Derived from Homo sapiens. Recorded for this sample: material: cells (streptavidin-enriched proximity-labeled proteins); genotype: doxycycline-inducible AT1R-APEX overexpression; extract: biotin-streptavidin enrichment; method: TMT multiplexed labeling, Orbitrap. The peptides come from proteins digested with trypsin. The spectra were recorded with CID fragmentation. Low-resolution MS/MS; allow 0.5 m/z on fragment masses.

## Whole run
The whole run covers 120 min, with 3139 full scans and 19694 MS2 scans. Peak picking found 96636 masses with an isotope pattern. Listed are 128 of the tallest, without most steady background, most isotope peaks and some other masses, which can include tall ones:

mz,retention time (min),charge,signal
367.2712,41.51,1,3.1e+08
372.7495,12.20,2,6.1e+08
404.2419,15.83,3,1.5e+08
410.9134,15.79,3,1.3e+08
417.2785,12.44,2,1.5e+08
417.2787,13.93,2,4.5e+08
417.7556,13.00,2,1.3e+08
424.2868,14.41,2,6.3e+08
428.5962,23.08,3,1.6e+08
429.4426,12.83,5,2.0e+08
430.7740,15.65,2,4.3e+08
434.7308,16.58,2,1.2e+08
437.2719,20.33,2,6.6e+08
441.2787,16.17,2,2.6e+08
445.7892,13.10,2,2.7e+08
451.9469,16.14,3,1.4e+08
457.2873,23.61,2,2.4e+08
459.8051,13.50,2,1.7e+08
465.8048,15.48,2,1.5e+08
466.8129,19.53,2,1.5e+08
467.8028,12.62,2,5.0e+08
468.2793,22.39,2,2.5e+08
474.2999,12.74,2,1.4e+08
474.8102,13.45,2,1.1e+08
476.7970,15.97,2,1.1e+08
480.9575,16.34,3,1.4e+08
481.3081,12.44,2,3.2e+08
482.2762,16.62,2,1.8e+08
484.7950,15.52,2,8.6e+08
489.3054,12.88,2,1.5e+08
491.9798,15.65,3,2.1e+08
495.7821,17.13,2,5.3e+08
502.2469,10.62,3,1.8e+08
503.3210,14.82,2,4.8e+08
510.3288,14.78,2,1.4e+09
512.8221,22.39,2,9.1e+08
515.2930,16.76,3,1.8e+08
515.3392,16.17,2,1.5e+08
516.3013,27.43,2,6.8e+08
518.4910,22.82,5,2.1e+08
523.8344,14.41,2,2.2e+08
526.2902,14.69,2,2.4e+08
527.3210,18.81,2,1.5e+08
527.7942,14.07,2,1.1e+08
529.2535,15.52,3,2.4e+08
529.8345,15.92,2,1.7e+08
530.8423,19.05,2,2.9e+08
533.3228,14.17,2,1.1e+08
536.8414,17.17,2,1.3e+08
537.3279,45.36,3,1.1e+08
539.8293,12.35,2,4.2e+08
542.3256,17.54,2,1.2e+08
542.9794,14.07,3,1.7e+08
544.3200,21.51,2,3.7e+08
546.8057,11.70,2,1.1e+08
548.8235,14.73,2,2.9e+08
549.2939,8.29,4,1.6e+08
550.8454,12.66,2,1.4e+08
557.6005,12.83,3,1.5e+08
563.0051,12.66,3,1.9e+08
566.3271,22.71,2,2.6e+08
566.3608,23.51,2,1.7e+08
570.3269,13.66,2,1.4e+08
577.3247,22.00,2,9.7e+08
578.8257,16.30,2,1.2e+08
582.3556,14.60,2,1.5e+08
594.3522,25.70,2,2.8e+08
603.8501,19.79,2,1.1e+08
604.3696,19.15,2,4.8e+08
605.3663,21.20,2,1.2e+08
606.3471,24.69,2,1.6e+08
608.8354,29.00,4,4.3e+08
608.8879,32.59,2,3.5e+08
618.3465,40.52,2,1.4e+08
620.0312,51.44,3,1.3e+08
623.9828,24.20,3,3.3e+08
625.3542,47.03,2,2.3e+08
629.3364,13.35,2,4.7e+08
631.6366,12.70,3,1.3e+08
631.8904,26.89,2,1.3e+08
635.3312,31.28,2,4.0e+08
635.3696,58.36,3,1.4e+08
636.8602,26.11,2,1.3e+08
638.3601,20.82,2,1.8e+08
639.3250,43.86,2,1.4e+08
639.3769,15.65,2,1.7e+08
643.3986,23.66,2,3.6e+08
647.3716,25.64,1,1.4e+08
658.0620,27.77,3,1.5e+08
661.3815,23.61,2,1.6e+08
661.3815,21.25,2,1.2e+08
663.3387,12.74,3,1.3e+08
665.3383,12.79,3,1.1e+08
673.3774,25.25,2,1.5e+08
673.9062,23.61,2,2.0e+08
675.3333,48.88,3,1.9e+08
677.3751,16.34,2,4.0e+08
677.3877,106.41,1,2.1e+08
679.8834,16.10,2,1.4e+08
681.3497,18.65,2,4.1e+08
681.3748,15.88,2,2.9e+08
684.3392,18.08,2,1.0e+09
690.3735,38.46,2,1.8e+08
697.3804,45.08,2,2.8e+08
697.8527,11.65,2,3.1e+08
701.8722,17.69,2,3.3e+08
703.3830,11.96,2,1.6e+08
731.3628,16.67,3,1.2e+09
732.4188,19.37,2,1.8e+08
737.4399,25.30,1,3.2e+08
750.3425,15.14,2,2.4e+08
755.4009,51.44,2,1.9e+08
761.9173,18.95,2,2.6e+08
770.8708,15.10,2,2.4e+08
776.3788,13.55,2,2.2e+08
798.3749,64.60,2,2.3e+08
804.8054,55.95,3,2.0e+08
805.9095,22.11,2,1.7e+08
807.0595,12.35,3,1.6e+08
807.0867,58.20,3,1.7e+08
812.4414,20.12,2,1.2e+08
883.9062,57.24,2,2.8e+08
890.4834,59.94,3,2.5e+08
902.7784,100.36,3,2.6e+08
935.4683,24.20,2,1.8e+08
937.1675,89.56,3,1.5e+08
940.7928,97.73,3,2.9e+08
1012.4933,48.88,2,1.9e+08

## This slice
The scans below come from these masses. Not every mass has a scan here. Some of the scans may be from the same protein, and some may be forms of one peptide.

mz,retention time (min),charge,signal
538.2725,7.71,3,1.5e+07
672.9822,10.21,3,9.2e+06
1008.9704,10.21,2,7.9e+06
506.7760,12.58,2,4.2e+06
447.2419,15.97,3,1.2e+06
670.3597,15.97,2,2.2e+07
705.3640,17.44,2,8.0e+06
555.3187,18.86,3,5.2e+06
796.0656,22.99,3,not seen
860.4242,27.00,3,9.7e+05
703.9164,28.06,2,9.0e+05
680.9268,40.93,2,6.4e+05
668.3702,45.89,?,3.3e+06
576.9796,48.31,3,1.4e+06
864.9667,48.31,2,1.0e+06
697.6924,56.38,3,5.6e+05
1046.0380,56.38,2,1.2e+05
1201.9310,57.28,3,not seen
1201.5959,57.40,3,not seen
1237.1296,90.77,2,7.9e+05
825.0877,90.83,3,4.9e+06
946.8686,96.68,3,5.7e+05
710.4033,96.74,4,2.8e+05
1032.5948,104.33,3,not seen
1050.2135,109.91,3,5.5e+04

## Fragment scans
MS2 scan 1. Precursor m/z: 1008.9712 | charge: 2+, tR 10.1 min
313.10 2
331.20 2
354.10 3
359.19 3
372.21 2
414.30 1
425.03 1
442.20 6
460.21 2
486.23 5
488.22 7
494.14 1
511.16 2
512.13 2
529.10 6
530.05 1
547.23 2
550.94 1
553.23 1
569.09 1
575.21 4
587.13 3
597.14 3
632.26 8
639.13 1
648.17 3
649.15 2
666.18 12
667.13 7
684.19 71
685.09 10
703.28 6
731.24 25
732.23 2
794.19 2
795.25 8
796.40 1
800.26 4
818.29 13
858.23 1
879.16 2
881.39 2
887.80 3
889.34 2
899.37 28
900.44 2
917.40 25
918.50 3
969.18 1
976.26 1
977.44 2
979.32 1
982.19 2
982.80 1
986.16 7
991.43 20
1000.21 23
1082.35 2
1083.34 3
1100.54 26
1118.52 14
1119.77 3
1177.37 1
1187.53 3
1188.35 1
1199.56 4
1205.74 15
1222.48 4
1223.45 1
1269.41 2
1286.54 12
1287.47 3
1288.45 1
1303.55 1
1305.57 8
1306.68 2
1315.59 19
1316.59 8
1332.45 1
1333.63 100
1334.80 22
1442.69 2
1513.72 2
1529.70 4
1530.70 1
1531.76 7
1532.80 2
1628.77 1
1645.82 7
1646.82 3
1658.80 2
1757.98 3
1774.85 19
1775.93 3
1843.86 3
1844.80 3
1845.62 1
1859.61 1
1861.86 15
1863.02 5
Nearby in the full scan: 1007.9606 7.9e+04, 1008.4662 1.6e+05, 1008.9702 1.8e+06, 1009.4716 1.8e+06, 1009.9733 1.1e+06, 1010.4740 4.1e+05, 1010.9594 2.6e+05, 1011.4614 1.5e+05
Interpreted peaks: 372.21 [y3 +ESH]; 486.23 [y4 +N]; 587.13 [y5 +T]; 684.19 [y6 +P]; 899.37 [y8 +SQ]; 1199.56 [y11 +VSN]; 1286.54 [y12 +S]; 1442.69 [y14 +GV]; 1529.70 [y15 +S]; 359.19 [b1 +[TMT6plex]-E]; 488.22 [b2 +E]; 575.21 [b3 +S]; 632.26 [b4 +G]; 731.24 [b5 +V]; 818.29 [b6 +S]; 917.40 [b7 +V]; 1118.52 [b9 +SN]; 1205.74 [b10 +S]; 1333.63 [b11 +Q]; 1531.76 [b13 +PT]; 1645.82 [b14 +N]; 1774.85 [b15 +E]; 1861.86 [b16 +S]; 354.10 [y3-H2O]; 666.18 [y6-H2O]; 795.25 [y7-NH3]; 1082.35 [y10-H2O]; 1083.34 [y10-NH3]; 800.26 [b6-H2O]; 1187.53 [b10-H2O]; 1315.59 [b11-H2O]; 1513.72 [b13-H2O]; 1843.86 [b16-H2O]; 547.23 [a3]; 703.28 [a5]; 1305.57 [a11]; 1100.54 [y10 or b9-H2O]; 1000.21 [prec-H2O++]; 667.13 [y6-H2O 13C]; 685.09 [y6 13C]; 732.23 [b5 13C]; 796.40 [y7-NH3 13C]; 918.50 [b7 13C]; 1188.35 [b10-H2O 13C]; 1287.47 [y12 13C]; 1334.80 [b11 13C]; 1530.70 [y15 13C]; 1532.80 [b13 13C]; 1646.82 [b14 13C]; 1775.93 [b15 13C]; 1863.02 [b16 13C]
Likeliest peptide: [TMT6plex]-EESGVSVSNSQPTNESH - confident

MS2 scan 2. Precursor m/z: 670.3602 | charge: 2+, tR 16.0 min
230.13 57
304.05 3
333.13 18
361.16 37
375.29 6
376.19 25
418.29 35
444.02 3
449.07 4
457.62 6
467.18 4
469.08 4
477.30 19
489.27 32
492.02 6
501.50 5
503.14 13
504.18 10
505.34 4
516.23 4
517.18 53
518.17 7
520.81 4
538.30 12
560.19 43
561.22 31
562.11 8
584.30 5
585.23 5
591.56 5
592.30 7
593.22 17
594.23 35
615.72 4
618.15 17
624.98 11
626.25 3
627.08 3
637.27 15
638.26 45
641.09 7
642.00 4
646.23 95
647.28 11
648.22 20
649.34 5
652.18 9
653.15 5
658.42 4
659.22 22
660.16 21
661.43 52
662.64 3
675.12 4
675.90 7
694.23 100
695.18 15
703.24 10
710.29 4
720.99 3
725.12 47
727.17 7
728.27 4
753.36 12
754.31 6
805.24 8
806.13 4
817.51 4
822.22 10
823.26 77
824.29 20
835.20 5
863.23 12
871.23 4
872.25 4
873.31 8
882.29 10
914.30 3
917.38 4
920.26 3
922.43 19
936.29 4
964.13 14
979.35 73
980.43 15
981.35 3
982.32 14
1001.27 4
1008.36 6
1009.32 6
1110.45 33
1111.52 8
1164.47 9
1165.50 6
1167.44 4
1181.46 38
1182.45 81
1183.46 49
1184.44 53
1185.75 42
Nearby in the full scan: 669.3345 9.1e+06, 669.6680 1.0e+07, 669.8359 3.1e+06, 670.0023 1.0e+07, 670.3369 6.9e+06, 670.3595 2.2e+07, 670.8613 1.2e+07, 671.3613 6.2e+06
Interpreted peaks: 376.19 [y1 +K[TMT6plex]]; 477.30 [y2 +T]; 637.27 [y3 +C[Carbamidomethyl]]; 694.23 [y4 +G]; 823.26 [y5 +E]; 922.43 [y6 +V]; 979.35 [y7 +G]; 361.16 [b1 +[TMT6plex]-M]; 517.18 [b3 +GV]; 646.23 [b4 +E]; 703.24 [b5 +G]; 863.23 [b6 +C[Carbamidomethyl]]; 805.24 [y5-H2O]; 333.13 [a1]; 489.27 [a3]; 661.43 [prec-H2O++]; 518.17 [b3 13C]; 647.28 [b4 13C]; 695.18 [y4 13C]; 806.13 [y5-H2O 13C]; 824.29 [y5 13C]; 980.43 [y7 13C]
Likeliest peptide: [TMT6plex]-MGVEGC[Carbamidomethyl]TK[TMT6plex] - confident

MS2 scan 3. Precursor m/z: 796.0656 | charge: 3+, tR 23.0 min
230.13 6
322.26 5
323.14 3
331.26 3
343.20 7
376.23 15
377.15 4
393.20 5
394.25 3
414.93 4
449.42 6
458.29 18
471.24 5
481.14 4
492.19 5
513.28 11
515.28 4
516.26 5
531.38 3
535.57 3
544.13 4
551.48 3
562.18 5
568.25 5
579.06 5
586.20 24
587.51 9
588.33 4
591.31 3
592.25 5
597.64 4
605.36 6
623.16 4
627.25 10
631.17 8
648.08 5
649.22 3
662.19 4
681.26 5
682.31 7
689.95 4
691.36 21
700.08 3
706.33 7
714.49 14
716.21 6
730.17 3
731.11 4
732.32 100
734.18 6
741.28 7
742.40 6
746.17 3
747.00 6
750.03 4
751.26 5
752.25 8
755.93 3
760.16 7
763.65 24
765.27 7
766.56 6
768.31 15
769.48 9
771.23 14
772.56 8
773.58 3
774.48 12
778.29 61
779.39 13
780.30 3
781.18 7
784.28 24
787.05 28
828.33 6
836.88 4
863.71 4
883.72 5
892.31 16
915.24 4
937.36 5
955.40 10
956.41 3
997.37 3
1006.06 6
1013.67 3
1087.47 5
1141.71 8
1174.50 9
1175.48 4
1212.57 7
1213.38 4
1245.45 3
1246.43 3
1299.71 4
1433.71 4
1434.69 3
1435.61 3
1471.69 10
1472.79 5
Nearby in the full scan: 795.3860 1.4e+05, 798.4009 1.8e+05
Interpreted peaks: 376.23 [y1 +K[TMT6plex]]; 513.28 [y2 +H]; 627.25 [y3 +N]; 741.28 [y4 +N]; 458.29 [y6++ +SS]; 1087.47 [y8 +GD]; 1174.50 [y9 +S]; 1245.45 [y10 +A]; 836.88 [y14++]; 343.20 [b1 +[TMT6plex]-L]; 471.24 [b2 +Q]; 586.20 [b3 +D]; 714.49 [b4 +Q]; 771.23 [b5 +G]; 955.40 [b7 +PS]; 1212.57 [b9 +WA]; 1299.71 [b10 +S]; 1471.69 [b12 +GD]; 1006.06 [b17++]; 568.25 [b3-H2O]; 892.31 [y15-NH3++ or y15-H2O++]; 377.15 [y1 13C]; 956.41 [b7 13C]; 1175.48 [y9 13C]; 1213.38 [b9 13C]; 1246.43 [y10 13C]; 1472.79 [b12 13C]
Likeliest peptide: [TMT6plex]-LQDQGPSWASGDSSNNHK[TMT6plex] - confident

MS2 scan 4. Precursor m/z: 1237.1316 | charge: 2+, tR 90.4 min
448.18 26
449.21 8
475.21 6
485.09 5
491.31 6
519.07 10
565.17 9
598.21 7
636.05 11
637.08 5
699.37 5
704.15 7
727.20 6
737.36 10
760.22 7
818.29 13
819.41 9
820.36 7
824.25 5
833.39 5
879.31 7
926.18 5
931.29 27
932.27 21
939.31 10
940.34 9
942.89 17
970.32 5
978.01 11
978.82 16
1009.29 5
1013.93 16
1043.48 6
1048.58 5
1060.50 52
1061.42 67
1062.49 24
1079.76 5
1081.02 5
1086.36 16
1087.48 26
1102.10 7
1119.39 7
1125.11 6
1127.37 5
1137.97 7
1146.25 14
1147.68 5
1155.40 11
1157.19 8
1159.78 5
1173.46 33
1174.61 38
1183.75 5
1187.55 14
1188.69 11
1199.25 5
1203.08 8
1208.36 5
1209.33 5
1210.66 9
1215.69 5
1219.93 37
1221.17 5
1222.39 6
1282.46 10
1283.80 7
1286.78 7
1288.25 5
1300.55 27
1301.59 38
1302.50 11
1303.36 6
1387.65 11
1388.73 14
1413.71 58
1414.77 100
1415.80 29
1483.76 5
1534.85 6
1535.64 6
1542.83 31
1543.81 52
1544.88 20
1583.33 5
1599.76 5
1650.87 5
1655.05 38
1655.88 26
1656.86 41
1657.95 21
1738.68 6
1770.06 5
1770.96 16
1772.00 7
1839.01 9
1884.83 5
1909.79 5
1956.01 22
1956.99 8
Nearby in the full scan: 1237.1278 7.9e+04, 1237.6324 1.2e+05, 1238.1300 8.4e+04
Interpreted peaks: 448.18 [y4]; 519.07 [y5 +A]; 704.15 [y7 +NA]; 818.29 [y8 +N]; 931.29 [y9 +L]; 1060.50 [y10 +E]; 1173.46 [y11 +L]; 1286.78 [y12 +L]; 1387.65 [y13 +T]; 1534.85 [y14 +F]; 565.17 [b3 +[TMT6plex]-ATY]; 737.36 [b5 +AT]; 824.25 [b6 +S]; 939.31 [b7 +D]; 1086.36 [b8 +F]; 1187.55 [b9 +T]; 1300.55 [b10 +L]; 1413.71 [b11 +L]; 1542.83 [b12 +E]; 1770.06 [b14 +LN]; 1043.48 [y10-NH3]; 449.21 [y4 13C]; 819.41 [y8 13C]; 1188.69 [b9 13C]
Likeliest peptide: [TMT6plex]-ATYATSDFTLLELNNAANPAF - confident

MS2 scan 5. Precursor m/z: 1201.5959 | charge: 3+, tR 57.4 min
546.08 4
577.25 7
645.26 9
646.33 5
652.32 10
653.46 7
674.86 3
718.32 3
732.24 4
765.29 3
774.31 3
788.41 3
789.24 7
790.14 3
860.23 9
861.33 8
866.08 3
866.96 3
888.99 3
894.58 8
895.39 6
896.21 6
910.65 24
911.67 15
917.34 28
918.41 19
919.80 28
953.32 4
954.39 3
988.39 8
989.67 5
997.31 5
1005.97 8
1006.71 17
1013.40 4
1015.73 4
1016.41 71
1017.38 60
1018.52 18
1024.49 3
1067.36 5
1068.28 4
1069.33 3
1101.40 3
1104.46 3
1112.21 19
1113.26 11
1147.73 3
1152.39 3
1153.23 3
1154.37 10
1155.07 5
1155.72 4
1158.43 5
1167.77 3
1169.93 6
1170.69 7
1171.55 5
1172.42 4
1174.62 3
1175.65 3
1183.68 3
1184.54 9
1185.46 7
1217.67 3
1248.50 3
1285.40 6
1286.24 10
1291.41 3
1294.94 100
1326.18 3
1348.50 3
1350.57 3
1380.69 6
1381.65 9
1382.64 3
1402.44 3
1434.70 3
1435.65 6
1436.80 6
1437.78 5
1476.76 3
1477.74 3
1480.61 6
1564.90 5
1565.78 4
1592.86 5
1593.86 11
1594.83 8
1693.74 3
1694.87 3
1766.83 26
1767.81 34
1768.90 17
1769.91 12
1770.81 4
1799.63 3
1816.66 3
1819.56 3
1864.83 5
Interpreted peaks: 652.32 [y6]; 765.29 [y7 +I]; 953.32 [y9 +ST]; 1067.36 [y10 +N]; 1154.37 [y11 +S]; 1291.41 [y12 +H]; 1348.50 [y13 +G]; 1435.65 [y14 +S]; 1693.74 [y16 +EE]; 1005.97 [y19++ +FGL]; 1112.21 [y21++ +PD]; 546.08 [b3 +[TMT6plex]-NTT]; 645.26 [b4 +V]; 732.24 [b5 +S]; 789.24 [b6 +G]; 860.23 [b7 +A]; 917.34 [b8 +G]; 1016.41 [b9 +V]; 1170.69 [b11 +PG]; 1380.69 [b13 +PL]; 1477.74 [b14 +P]; 1592.86 [b15 +D]; 790.14 [b6 13C]; 918.41 [b8 13C]; 954.39 [y9 13C]; 1068.28 [y10 13C]; 1171.55 [b11 13C]; 1436.80 [y14 13C]; 1694.87 [y16 13C]
Likeliest peptide: [TMT6plex]-NTTVSGAGVPGPLPDFGLEESGHSNSTITTSSTR - confident

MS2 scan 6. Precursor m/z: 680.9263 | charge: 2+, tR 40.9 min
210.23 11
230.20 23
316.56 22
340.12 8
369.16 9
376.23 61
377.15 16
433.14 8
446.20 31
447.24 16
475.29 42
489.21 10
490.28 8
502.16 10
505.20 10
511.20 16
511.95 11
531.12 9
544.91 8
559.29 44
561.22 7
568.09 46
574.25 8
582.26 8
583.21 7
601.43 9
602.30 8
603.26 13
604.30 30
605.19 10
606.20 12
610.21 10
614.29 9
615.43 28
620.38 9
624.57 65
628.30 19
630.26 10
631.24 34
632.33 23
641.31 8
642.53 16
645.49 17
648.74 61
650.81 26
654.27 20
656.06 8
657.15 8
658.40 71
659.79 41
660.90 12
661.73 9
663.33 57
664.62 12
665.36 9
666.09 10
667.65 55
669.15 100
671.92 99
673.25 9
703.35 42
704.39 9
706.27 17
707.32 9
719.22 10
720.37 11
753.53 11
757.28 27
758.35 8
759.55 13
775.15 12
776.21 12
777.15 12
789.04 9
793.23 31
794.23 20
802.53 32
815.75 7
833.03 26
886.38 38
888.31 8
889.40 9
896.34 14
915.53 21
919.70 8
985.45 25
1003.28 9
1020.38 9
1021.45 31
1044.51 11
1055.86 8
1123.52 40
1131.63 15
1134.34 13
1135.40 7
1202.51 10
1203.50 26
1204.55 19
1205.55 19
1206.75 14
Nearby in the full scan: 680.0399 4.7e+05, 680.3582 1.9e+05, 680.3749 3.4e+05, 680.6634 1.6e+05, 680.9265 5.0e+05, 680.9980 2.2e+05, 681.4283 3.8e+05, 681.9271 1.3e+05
Interpreted peaks: 376.23 [y1 +K[TMT6plex]]; 475.29 [y2 +V]; 604.30 [y3 +E]; 703.35 [y4 +V]; 802.53 [y5 +V]; 915.53 [y6 +L]; 1044.51 [y7 +E]; 446.20 [b2 +[TMT6plex]-SE]; 559.29 [b3 +L]; 658.40 [b4 +V]; 886.38 [b6 +VE]; 985.45 [b7 +V]; 641.31 [b4-NH3]; 671.92 [prec-H2O++]; 377.15 [y1 13C]; 605.19 [y3 13C]; 704.39 [y4 13C]
Likeliest peptide: [TMT6plex]-SELVVEVK[TMT6plex] - confident

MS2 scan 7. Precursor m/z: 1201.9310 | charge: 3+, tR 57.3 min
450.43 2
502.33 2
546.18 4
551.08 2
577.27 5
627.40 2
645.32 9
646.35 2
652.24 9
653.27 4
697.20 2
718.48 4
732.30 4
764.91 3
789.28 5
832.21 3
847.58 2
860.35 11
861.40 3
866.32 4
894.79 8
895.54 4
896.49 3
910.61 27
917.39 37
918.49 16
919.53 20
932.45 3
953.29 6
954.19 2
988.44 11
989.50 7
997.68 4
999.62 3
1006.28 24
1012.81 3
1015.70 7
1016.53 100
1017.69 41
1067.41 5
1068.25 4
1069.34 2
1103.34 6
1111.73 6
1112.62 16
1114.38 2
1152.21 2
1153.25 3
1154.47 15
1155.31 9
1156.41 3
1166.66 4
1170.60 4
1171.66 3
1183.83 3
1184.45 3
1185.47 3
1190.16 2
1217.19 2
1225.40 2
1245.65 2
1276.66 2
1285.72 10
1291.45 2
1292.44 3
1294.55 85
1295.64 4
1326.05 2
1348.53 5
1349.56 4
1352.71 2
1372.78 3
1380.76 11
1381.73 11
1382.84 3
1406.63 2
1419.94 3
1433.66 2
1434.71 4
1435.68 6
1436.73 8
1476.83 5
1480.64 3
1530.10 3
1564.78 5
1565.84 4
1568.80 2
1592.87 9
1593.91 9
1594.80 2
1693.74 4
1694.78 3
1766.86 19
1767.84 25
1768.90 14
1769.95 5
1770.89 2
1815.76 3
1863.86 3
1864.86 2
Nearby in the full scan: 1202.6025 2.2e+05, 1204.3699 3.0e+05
Interpreted peaks: 652.24 [y6]; 866.32 [y8 +TI]; 1067.41 [y10 +NS]; 1154.47 [y11 +S]; 1348.53 [y13 +GH]; 1435.68 [y14 +S]; 1693.74 [y16 +EE]; 1863.86 [y18 +GL]; 932.45 [y18++]; 1006.28 [y19++ +F]; 1217.19 [y23++]; 1245.65 [y24++ +G]; 1294.55 [y25++ +P]; 546.18 [b3 +[TMT6plex]-NTT]; 645.32 [b4 +V]; 732.30 [b5 +S]; 789.28 [b6 +G]; 860.35 [b7 +A]; 917.39 [b8 +G]; 1016.53 [b9 +V]; 1170.60 [b11 +PG]; 1380.76 [b13 +PL]; 1592.87 [b15 +PD]; 894.79 [y17-H2O++]; 627.40 [b4-H2O]; 988.44 [a9]; 653.27 [y6 13C]; 861.40 [b7 13C]; 918.49 [b8 13C]; 1017.69 [b9 13C]; 1068.25 [y10 13C]; 1155.31 [y11 13C]; 1171.66 [b11 13C]; 1349.56 [y13 13C]; 1381.73 [b13 13C]; 1593.91 [b15 13C]; 1694.78 [y16 13C]; 1864.86 [y18 13C]
Likeliest peptide: [TMT6plex]-NTTVSGAGVPGPLPDFGLEESGHSNSTITTSSTR selected as M+1 - possible

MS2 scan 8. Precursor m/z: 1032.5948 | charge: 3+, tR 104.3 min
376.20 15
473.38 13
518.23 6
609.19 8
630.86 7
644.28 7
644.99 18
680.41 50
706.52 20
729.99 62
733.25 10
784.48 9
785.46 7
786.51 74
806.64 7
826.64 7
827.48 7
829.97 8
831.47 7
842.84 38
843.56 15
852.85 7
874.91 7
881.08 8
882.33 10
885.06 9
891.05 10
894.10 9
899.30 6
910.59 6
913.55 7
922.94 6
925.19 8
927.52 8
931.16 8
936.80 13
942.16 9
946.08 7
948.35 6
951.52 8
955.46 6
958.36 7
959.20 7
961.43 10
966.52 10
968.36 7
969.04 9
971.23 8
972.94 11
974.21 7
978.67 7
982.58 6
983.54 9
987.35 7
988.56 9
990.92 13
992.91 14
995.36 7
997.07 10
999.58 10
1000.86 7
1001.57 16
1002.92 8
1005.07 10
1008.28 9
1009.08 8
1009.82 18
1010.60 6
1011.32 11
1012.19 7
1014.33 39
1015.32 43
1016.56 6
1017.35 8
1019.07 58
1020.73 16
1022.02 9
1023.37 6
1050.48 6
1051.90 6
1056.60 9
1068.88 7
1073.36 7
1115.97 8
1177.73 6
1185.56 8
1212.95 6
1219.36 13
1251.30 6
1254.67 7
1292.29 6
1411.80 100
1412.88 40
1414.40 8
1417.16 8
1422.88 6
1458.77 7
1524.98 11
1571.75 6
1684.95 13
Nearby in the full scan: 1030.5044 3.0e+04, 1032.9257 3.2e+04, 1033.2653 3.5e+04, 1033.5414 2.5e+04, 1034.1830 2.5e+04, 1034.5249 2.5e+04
Interpreted peaks: 376.20 [y1 +K[TMT6plex]]; 1056.60 [y8]; 1185.56 [y9 +E]; 1411.80 [y11 +PE]; 706.52 [y11++]; 1524.98 [y12 +L]; 1005.07 [y17++]; 680.41 [b11++]; 1458.77 [b12 +V]; 729.99 [b12++]; 1571.75 [b13 +L]; 786.51 [b13++]; 1684.95 [b14 +L]; 842.84 [b14++]; 1020.73 [b17++ +PEE]; 1412.88 [y11 13C]
Likeliest peptide: [TMT6plex]-TVPVFESVEAAVLLPEEPVSQLGVK[TMT6plex] - probable

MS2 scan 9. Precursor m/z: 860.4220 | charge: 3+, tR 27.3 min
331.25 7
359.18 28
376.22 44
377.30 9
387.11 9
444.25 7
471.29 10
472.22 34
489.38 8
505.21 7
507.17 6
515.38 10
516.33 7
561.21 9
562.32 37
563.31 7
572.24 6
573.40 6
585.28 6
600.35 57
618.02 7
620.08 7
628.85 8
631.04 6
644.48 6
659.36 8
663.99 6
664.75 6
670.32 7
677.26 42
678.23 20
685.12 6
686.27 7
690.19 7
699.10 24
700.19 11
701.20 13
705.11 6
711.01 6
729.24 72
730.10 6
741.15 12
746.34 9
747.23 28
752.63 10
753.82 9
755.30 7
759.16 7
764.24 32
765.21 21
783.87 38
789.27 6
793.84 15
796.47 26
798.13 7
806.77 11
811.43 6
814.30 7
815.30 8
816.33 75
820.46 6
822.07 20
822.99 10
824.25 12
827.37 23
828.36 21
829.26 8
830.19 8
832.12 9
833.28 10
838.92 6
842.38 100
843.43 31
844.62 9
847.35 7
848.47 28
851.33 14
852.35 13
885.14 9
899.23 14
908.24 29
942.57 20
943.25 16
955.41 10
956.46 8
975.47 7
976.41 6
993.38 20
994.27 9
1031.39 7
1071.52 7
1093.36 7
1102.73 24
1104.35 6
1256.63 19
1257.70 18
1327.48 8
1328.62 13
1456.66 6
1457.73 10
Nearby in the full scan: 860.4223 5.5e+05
Interpreted peaks: 376.22 [y1 +K[TMT6plex]]; 505.21 [y2 +E]; 562.32 [y3 +G]; 677.26 [y4 +D]; 764.24 [y5 +S]; 993.38 [y8 +GAT]; 471.29 [b3 +[TMT6plex]-GLA]; 600.35 [b4 +E]; 1071.52 [b8]; 1328.62 [b11 +GEA]; 1457.73 [b12 +E]; 729.24 [b12++]; 793.84 [b13++ +E]; 908.24 [b16++ +GAT]; 1102.73 [b20++]; 359.18 [y1-NH3]; 747.23 [y5-NH3]; 847.35 [y6-H2O]; 975.47 [y8-H2O]; 1104.35 [y9-H2O]; 811.43 [b6-NH3]; 377.30 [y1 13C]; 563.31 [y3 13C]; 678.23 [y4 13C]; 765.21 [y5 13C]; 994.27 [y8 13C]
Likeliest peptide: [TMT6plex]-GLAEVQ[Deamidated]QDGEAEEGATSDGEK[TMT6plex] - possible; [TMT6plex]-GLAEVQQ[Deamidated]DGEAEEGATSDGEK[TMT6plex] - unlikely; [TMT6plex]-GLAEVQQDGEAEEGATSDGEK[TMT6plex] selected as M+1 - unlikely

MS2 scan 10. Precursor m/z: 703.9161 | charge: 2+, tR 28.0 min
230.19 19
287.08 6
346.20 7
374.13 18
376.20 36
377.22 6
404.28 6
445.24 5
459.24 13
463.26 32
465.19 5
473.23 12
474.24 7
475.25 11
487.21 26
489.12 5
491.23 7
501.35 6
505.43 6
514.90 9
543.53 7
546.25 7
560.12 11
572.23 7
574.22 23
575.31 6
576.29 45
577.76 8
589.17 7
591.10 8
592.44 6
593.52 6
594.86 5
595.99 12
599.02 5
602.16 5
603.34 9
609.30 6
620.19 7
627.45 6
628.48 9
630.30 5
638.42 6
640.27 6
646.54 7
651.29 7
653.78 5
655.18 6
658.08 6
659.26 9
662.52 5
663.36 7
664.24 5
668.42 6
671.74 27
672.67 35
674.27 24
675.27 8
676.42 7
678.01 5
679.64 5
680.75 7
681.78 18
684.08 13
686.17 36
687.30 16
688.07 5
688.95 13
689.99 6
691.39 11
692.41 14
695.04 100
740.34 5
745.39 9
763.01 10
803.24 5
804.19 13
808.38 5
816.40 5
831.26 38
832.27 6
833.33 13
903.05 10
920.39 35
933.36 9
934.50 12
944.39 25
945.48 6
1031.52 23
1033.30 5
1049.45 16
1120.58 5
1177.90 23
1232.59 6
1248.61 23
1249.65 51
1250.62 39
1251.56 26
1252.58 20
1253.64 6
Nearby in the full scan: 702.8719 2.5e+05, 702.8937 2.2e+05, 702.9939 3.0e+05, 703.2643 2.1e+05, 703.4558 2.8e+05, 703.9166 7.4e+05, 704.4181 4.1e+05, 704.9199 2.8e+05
Interpreted peaks: 376.20 [y1 +K[TMT6plex]]; 463.26 [y2 +S]; 576.29 [y3 +L]; 833.33 [y5 +QE]; 920.39 [y6 +S]; 1120.58 [y8 +SL]; 287.08 [b1 +[TMT6plex]-G]; 374.13 [b2 +S]; 487.21 [b3 +L]; 574.22 [b4 +S]; 831.26 [b6 +QE]; 944.39 [b7 +L]; 1031.52 [b8 +S]; 445.24 [y2-H2O]; 816.40 [y5-NH3]; 346.20 [a2]; 459.24 [a3]; 546.25 [a4]; 674.27 [a5]; 695.04 [prec-H2O++]; 377.22 [y1 13C]; 575.31 [b4 13C]; 832.27 [b6 13C]; 945.48 [b7 13C]
Likeliest peptide: [TMT6plex]-GSLSQELSK[TMT6plex] - confident

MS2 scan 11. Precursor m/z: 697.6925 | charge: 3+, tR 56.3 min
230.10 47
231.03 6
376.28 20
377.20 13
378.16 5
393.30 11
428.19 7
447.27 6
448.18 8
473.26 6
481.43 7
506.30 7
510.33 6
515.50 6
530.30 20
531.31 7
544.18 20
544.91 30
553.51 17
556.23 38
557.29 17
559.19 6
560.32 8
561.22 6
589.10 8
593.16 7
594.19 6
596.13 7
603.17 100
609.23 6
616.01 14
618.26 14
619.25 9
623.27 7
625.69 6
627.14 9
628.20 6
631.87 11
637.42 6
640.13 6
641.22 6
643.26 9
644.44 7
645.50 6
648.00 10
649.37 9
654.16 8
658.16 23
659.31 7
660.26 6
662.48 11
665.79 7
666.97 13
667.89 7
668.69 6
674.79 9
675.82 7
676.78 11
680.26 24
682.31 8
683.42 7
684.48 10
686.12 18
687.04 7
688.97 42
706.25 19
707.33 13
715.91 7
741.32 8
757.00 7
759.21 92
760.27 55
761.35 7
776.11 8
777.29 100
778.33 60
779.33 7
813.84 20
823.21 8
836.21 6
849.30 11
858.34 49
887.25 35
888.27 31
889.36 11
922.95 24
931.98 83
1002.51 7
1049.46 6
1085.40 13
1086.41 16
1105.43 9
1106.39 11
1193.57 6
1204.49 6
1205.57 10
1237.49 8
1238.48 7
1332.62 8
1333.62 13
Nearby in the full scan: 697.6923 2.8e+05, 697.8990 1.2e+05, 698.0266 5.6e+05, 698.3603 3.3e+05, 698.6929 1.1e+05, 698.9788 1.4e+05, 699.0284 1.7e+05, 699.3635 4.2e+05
Interpreted peaks: 230.10 [y2 +PN]; 448.18 [y4 +AM[Oxidation]]; 759.21 [y7 +PTL]; 887.25 [y8 +Q]; 593.16 [b3 +[TMT6plex]-ESF]; 706.25 [b4 +L]; 777.29 [b5 +A]; 1105.43 [b9]; 553.51 [b9++]; 1204.49 [b10 +V]; 603.17 [b10++]; 1332.62 [b11 +Q]; 666.97 [b11++]; 858.34 [b15++]; 428.19 [b2-H2O]; 544.18 [b9-H2O++ or y5-NH3]; 760.27 [y7 13C]; 778.33 [b5 13C]
Likeliest peptide: [TMT6plex]-ESFLAPSSGVQPTLAM[Oxidation]PN - confident

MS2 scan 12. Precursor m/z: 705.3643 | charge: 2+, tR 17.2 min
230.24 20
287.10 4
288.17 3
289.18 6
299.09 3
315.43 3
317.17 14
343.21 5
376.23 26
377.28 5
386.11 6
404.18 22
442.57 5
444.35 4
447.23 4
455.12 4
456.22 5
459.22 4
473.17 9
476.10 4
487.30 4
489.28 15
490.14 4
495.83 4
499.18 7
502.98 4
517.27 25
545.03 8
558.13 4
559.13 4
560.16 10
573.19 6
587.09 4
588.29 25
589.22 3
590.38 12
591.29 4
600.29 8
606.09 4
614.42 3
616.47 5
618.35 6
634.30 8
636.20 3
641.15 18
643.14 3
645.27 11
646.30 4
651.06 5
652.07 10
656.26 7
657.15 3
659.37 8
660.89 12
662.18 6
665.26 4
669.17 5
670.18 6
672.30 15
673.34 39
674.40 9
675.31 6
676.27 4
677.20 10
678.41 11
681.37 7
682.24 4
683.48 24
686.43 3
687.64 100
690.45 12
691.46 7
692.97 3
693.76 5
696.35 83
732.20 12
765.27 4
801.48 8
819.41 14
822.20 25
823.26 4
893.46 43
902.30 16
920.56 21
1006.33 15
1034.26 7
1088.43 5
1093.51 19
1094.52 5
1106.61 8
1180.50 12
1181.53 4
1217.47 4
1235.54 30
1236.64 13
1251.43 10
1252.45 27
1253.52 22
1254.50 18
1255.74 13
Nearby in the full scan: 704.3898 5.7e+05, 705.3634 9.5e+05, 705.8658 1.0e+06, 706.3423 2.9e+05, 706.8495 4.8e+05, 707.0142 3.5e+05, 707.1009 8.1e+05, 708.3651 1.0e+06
Interpreted peaks: 591.29 [y4]; 678.41 [y5 +S]; 765.27 [y6 +S]; 822.20 [y7 +G]; 893.46 [y8 +A]; 1006.33 [y9 +I]; 1093.51 [y10 +S]; 317.17 [b1 +[TMT6plex]-S]; 404.18 [b2 +S]; 517.27 [b3 +I]; 588.29 [b4 +A]; 645.27 [b5 +G]; 819.41 [b7 +SS]; 920.56 [b8 +T]; 1106.61 [b9 +W]; 1235.54 [b10 +E]; 287.10 [y2-NH3]; 473.17 [y3-NH3]; 573.19 [y4-H2O]; 386.11 [b2-H2O]; 499.18 [b3-H2O]; 801.48 [b7-H2O]; 1088.43 [b9-H2O]; 1217.47 [b10-H2O]; 289.18 [a1]; 376.23 [a2]; 489.28 [a3]; 696.35 [prec-H2O++]; 589.22 [b4 13C]; 646.30 [b5 13C]; 823.26 [y7 13C]; 1094.52 [y10 13C]; 1236.64 [b10 13C]
Likeliest peptide: [TMT6plex]-SSIAGSSTWER - confident

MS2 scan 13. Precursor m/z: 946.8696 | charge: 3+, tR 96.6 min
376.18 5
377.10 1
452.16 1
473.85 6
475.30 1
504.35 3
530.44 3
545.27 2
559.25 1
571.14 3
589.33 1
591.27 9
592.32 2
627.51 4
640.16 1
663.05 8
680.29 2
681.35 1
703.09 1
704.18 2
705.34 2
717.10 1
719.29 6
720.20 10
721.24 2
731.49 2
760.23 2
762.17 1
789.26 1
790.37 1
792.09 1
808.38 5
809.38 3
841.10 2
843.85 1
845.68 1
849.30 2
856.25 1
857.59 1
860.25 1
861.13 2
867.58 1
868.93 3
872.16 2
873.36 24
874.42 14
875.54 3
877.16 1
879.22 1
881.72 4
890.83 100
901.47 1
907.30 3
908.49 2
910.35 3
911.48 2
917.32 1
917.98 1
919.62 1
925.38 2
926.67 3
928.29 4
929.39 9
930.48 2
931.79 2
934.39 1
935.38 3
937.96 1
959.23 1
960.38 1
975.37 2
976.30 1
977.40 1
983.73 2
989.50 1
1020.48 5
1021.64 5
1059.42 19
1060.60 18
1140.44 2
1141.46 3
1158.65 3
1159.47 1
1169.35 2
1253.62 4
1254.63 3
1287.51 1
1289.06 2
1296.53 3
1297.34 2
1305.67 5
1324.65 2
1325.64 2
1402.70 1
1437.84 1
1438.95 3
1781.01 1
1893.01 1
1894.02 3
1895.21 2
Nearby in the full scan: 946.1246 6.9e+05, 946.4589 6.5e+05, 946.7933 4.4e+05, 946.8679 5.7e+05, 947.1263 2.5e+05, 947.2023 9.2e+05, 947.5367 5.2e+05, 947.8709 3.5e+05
Interpreted peaks: 376.18 [y1 +K[TMT6plex]]; 504.35 [y2 +Q]; 591.27 [y3 +S]; 720.20 [y4 +E]; 473.85 [y6++ +PE]; 1059.42 [y7 +L]; 530.44 [y7++]; 1158.65 [y8 +V]; 983.73 [y16++]; 760.23 [b5]; 873.36 [b6 +I]; 1253.62 [b10]; 1324.65 [b11 +A]; 663.05 [b11++]; 719.29 [b12++ +I]; 890.83 [b15++ +DQV]; 1893.01 [b16 +L]; 929.39 [y6-NH3]; 1141.46 [y8-NH3]; 377.10 [y1 13C]; 592.32 [y3 13C]; 721.24 [y4 13C]; 874.42 [b6 13C]; 930.48 [y6-NH3 13C]; 1159.47 [y8 13C]
Likeliest peptide: [TMT6plex]-TDLSNIPGLLAIDQVLPEESQK[TMT6plex] - confident

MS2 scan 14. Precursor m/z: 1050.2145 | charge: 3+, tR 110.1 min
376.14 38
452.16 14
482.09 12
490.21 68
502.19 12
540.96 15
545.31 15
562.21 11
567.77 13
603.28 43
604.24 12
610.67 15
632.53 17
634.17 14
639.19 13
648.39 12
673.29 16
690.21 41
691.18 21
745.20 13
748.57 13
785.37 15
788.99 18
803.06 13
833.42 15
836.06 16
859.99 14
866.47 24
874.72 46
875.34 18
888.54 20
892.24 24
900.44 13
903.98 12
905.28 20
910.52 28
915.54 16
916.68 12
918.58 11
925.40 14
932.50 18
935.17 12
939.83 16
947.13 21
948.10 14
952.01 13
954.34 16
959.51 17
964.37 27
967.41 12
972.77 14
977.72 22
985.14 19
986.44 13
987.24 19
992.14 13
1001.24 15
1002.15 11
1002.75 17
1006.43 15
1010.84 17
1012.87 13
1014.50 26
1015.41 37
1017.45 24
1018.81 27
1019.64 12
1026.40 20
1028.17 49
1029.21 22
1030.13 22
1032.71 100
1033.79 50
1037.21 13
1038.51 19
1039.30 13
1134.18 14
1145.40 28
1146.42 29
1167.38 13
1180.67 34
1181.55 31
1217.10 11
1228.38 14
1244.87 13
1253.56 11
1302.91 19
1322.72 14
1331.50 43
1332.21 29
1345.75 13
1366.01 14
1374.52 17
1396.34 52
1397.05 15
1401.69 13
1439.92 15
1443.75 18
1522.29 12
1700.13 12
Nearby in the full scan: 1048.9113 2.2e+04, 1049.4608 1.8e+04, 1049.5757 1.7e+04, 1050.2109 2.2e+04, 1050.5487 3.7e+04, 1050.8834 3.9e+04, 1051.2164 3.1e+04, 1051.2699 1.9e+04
Interpreted peaks: 376.14 [y1 +K[TMT6plex]]; 490.21 [y2 +N]; 603.28 [y3 +L]; 690.21 [y4 +S]; 932.50 [y6 +EL]; 874.72 [y14++]; 910.52 [y15++ +A]; 967.41 [y16++ +L]; 1002.75 [y17++ +A]; 1180.67 [y21++]; 1302.91 [y23++ +DE]; 1331.50 [y24++ +G]; 1145.40 [b12]; 673.29 [y4-NH3]; 785.37 [y5-H2O]; 604.24 [y3 13C]; 691.18 [y4 13C]
Likeliest peptide: [Acetyl]-ASSAEGDEGTVVALAGVLQSGFQELSLNK[TMT6plex] - confident

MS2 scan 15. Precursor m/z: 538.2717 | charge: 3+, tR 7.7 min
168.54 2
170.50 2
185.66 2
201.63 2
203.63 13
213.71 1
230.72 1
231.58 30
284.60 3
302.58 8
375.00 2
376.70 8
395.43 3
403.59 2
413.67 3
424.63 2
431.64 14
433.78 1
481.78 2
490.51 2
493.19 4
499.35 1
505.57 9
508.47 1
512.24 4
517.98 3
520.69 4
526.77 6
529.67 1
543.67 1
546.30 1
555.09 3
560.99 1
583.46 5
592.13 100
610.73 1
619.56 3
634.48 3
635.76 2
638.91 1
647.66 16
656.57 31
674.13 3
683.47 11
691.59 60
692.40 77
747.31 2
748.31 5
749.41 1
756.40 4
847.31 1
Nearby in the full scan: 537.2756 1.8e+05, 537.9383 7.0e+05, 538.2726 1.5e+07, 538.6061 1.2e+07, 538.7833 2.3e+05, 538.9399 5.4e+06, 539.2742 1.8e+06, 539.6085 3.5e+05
Interpreted peaks: 376.70 [y1 +K[TMT6plex]]; 505.57 [y2 +E]; 493.19 [y6++]; 592.13 [y8++ +PT]; 656.57 [y9++ +E]; 231.58 [b2 +TE]; 302.58 [b3 +A]; 431.64 [b4 +E]; 490.51 [b9++]; 555.09 [b10++ +E]; 619.56 [b11++ +E]; 647.66 [y9-H2O++]; 284.60 [b3-H2O]; 413.67 [b4-H2O]; 403.59 [a4]
Likeliest peptide: TEAEPTHVNEEK[TMT6plex] - confident

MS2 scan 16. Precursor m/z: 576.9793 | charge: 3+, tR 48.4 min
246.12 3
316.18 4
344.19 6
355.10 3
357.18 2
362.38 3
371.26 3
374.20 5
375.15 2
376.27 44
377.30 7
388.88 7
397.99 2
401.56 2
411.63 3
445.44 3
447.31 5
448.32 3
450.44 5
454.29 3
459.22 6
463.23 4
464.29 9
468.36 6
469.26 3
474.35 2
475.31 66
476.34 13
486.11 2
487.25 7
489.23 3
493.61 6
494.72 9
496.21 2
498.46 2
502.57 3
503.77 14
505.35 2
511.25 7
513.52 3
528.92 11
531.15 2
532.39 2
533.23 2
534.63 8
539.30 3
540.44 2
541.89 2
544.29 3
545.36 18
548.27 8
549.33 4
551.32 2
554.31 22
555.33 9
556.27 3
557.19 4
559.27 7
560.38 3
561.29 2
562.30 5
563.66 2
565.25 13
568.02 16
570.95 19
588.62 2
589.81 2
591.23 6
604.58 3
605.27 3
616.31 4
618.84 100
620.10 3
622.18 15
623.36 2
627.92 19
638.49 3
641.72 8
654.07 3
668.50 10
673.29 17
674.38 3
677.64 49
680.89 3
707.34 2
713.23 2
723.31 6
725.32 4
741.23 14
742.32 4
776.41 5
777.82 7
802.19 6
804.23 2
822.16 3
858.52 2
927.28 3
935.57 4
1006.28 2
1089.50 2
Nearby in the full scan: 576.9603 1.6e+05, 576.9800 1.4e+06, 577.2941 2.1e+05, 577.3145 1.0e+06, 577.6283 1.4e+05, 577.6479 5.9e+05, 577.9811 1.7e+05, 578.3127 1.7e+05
Interpreted peaks: 376.27 [y1 +K[TMT6plex]]; 475.31 [y2 +V]; 622.18 [y3 +F]; 503.77 [b7++]; 554.31 [b8++ +T]; 627.92 [b9++ +F]; 677.64 [b10++ +V]; 494.72 [b7-H2O++]; 545.36 [b8-H2O++]; 618.84 [b9-H2O++]; 668.50 [b10-H2O++]; 570.95 [prec-H2O+++]; 377.30 [y1 13C]; 476.34 [y2 13C]; 623.36 [y3 13C]
Likeliest peptide: [TMT6plex]-DC[Carbamidomethyl]SETLATFVK[TMT6plex] - confident

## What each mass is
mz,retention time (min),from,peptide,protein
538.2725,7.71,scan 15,TEAEPTHVNEEK[TMT6plex],AKAP12
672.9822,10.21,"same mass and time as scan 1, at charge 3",[TMT6plex]-EESGVSVSNSQPTNESH,SLC29A1
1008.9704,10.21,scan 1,[TMT6plex]-EESGVSVSNSQPTNESH,SLC29A1
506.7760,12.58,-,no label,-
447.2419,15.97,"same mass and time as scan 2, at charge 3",[TMT6plex]-MGVEGC[Carbamidomethyl]TK[TMT6plex],CD81
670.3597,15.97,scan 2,[TMT6plex]-MGVEGC[Carbamidomethyl]TK[TMT6plex],CD81
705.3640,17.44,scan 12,[TMT6plex]-SSIAGSSTWER,SLC29A1
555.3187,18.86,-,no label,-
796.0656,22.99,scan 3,[TMT6plex]-LQDQGPSWASGDSSNNHK[TMT6plex],DCBLD1
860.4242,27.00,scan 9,[TMT6plex]-GLAEVQ[Deamidated]QDGEAEEGATSDGEK[TMT6plex] (modification uncertain),AKAP12
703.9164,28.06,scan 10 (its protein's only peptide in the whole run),[TMT6plex]-GSLSQELSK[TMT6plex],PCNX3 (rests on one peptide)
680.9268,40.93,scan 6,[TMT6plex]-SELVVEVK[TMT6plex],MCAM
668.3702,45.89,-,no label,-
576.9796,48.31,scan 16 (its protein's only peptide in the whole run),[TMT6plex]-DC[Carbamidomethyl]SETLATFVK[TMT6plex],RHBDF2 (rests on one peptide)
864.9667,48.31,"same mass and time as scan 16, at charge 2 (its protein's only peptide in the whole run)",[TMT6plex]-DC[Carbamidomethyl]SETLATFVK[TMT6plex],RHBDF2 (rests on one peptide)
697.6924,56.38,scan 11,[TMT6plex]-ESFLAPSSGVQPTLAM[Oxidation]PN,DSG2
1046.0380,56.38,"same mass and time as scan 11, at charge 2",[TMT6plex]-ESFLAPSSGVQPTLAM[Oxidation]PN,DSG2
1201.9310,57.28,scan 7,[TMT6plex]-NTTVSGAGVPGPLPDFGLEESGHSNSTITTSSTR selected as M+1 (only a guess),"DSG2, if the peptide is right"
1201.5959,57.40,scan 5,[TMT6plex]-NTTVSGAGVPGPLPDFGLEESGHSNSTITTSSTR,DSG2
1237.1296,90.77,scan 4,[TMT6plex]-ATYATSDFTLLELNNAANPAF,"Protease 1 (P15636) of Achromobacter lyticus, a contaminant"
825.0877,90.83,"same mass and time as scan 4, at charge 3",[TMT6plex]-ATYATSDFTLLELNNAANPAF,"Protease 1 (P15636) of Achromobacter lyticus, a contaminant"
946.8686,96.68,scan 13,[TMT6plex]-TDLSNIPGLLAIDQVLPEESQK[TMT6plex],WDR44
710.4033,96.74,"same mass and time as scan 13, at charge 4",[TMT6plex]-TDLSNIPGLLAIDQVLPEESQK[TMT6plex],WDR44
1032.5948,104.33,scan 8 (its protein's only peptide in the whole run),[TMT6plex]-TVPVFESVEAAVLLPEEPVSQLGVK[TMT6plex],TBL3 (rests on one peptide)
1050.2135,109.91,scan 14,[Acetyl]-ASSAEGDEGTVVALAGVLQSGFQELSLNK[TMT6plex],LPCAT3

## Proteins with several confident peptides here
- Scans 1 and 12: 2 peptides of Equilibrative nucleoside transporter 1 (SLC29A1, Q99808). These scans cover residues 264-280 and 316-326 of its 456 residues.
- Scans 5 and 11: 2 peptides of Desmoglein-2 (DSG2, Q14126). These scans cover residues 1020-1037 and 1073-1106 of its 1118 residues. Scan 7 may belong here too.
- Scans 9 and 15: 2 peptides of A-kinase anchor protein 12 (AKAP12, Q02952). These scans cover residues 582-602 and 1346-1357 of its 1782 residues.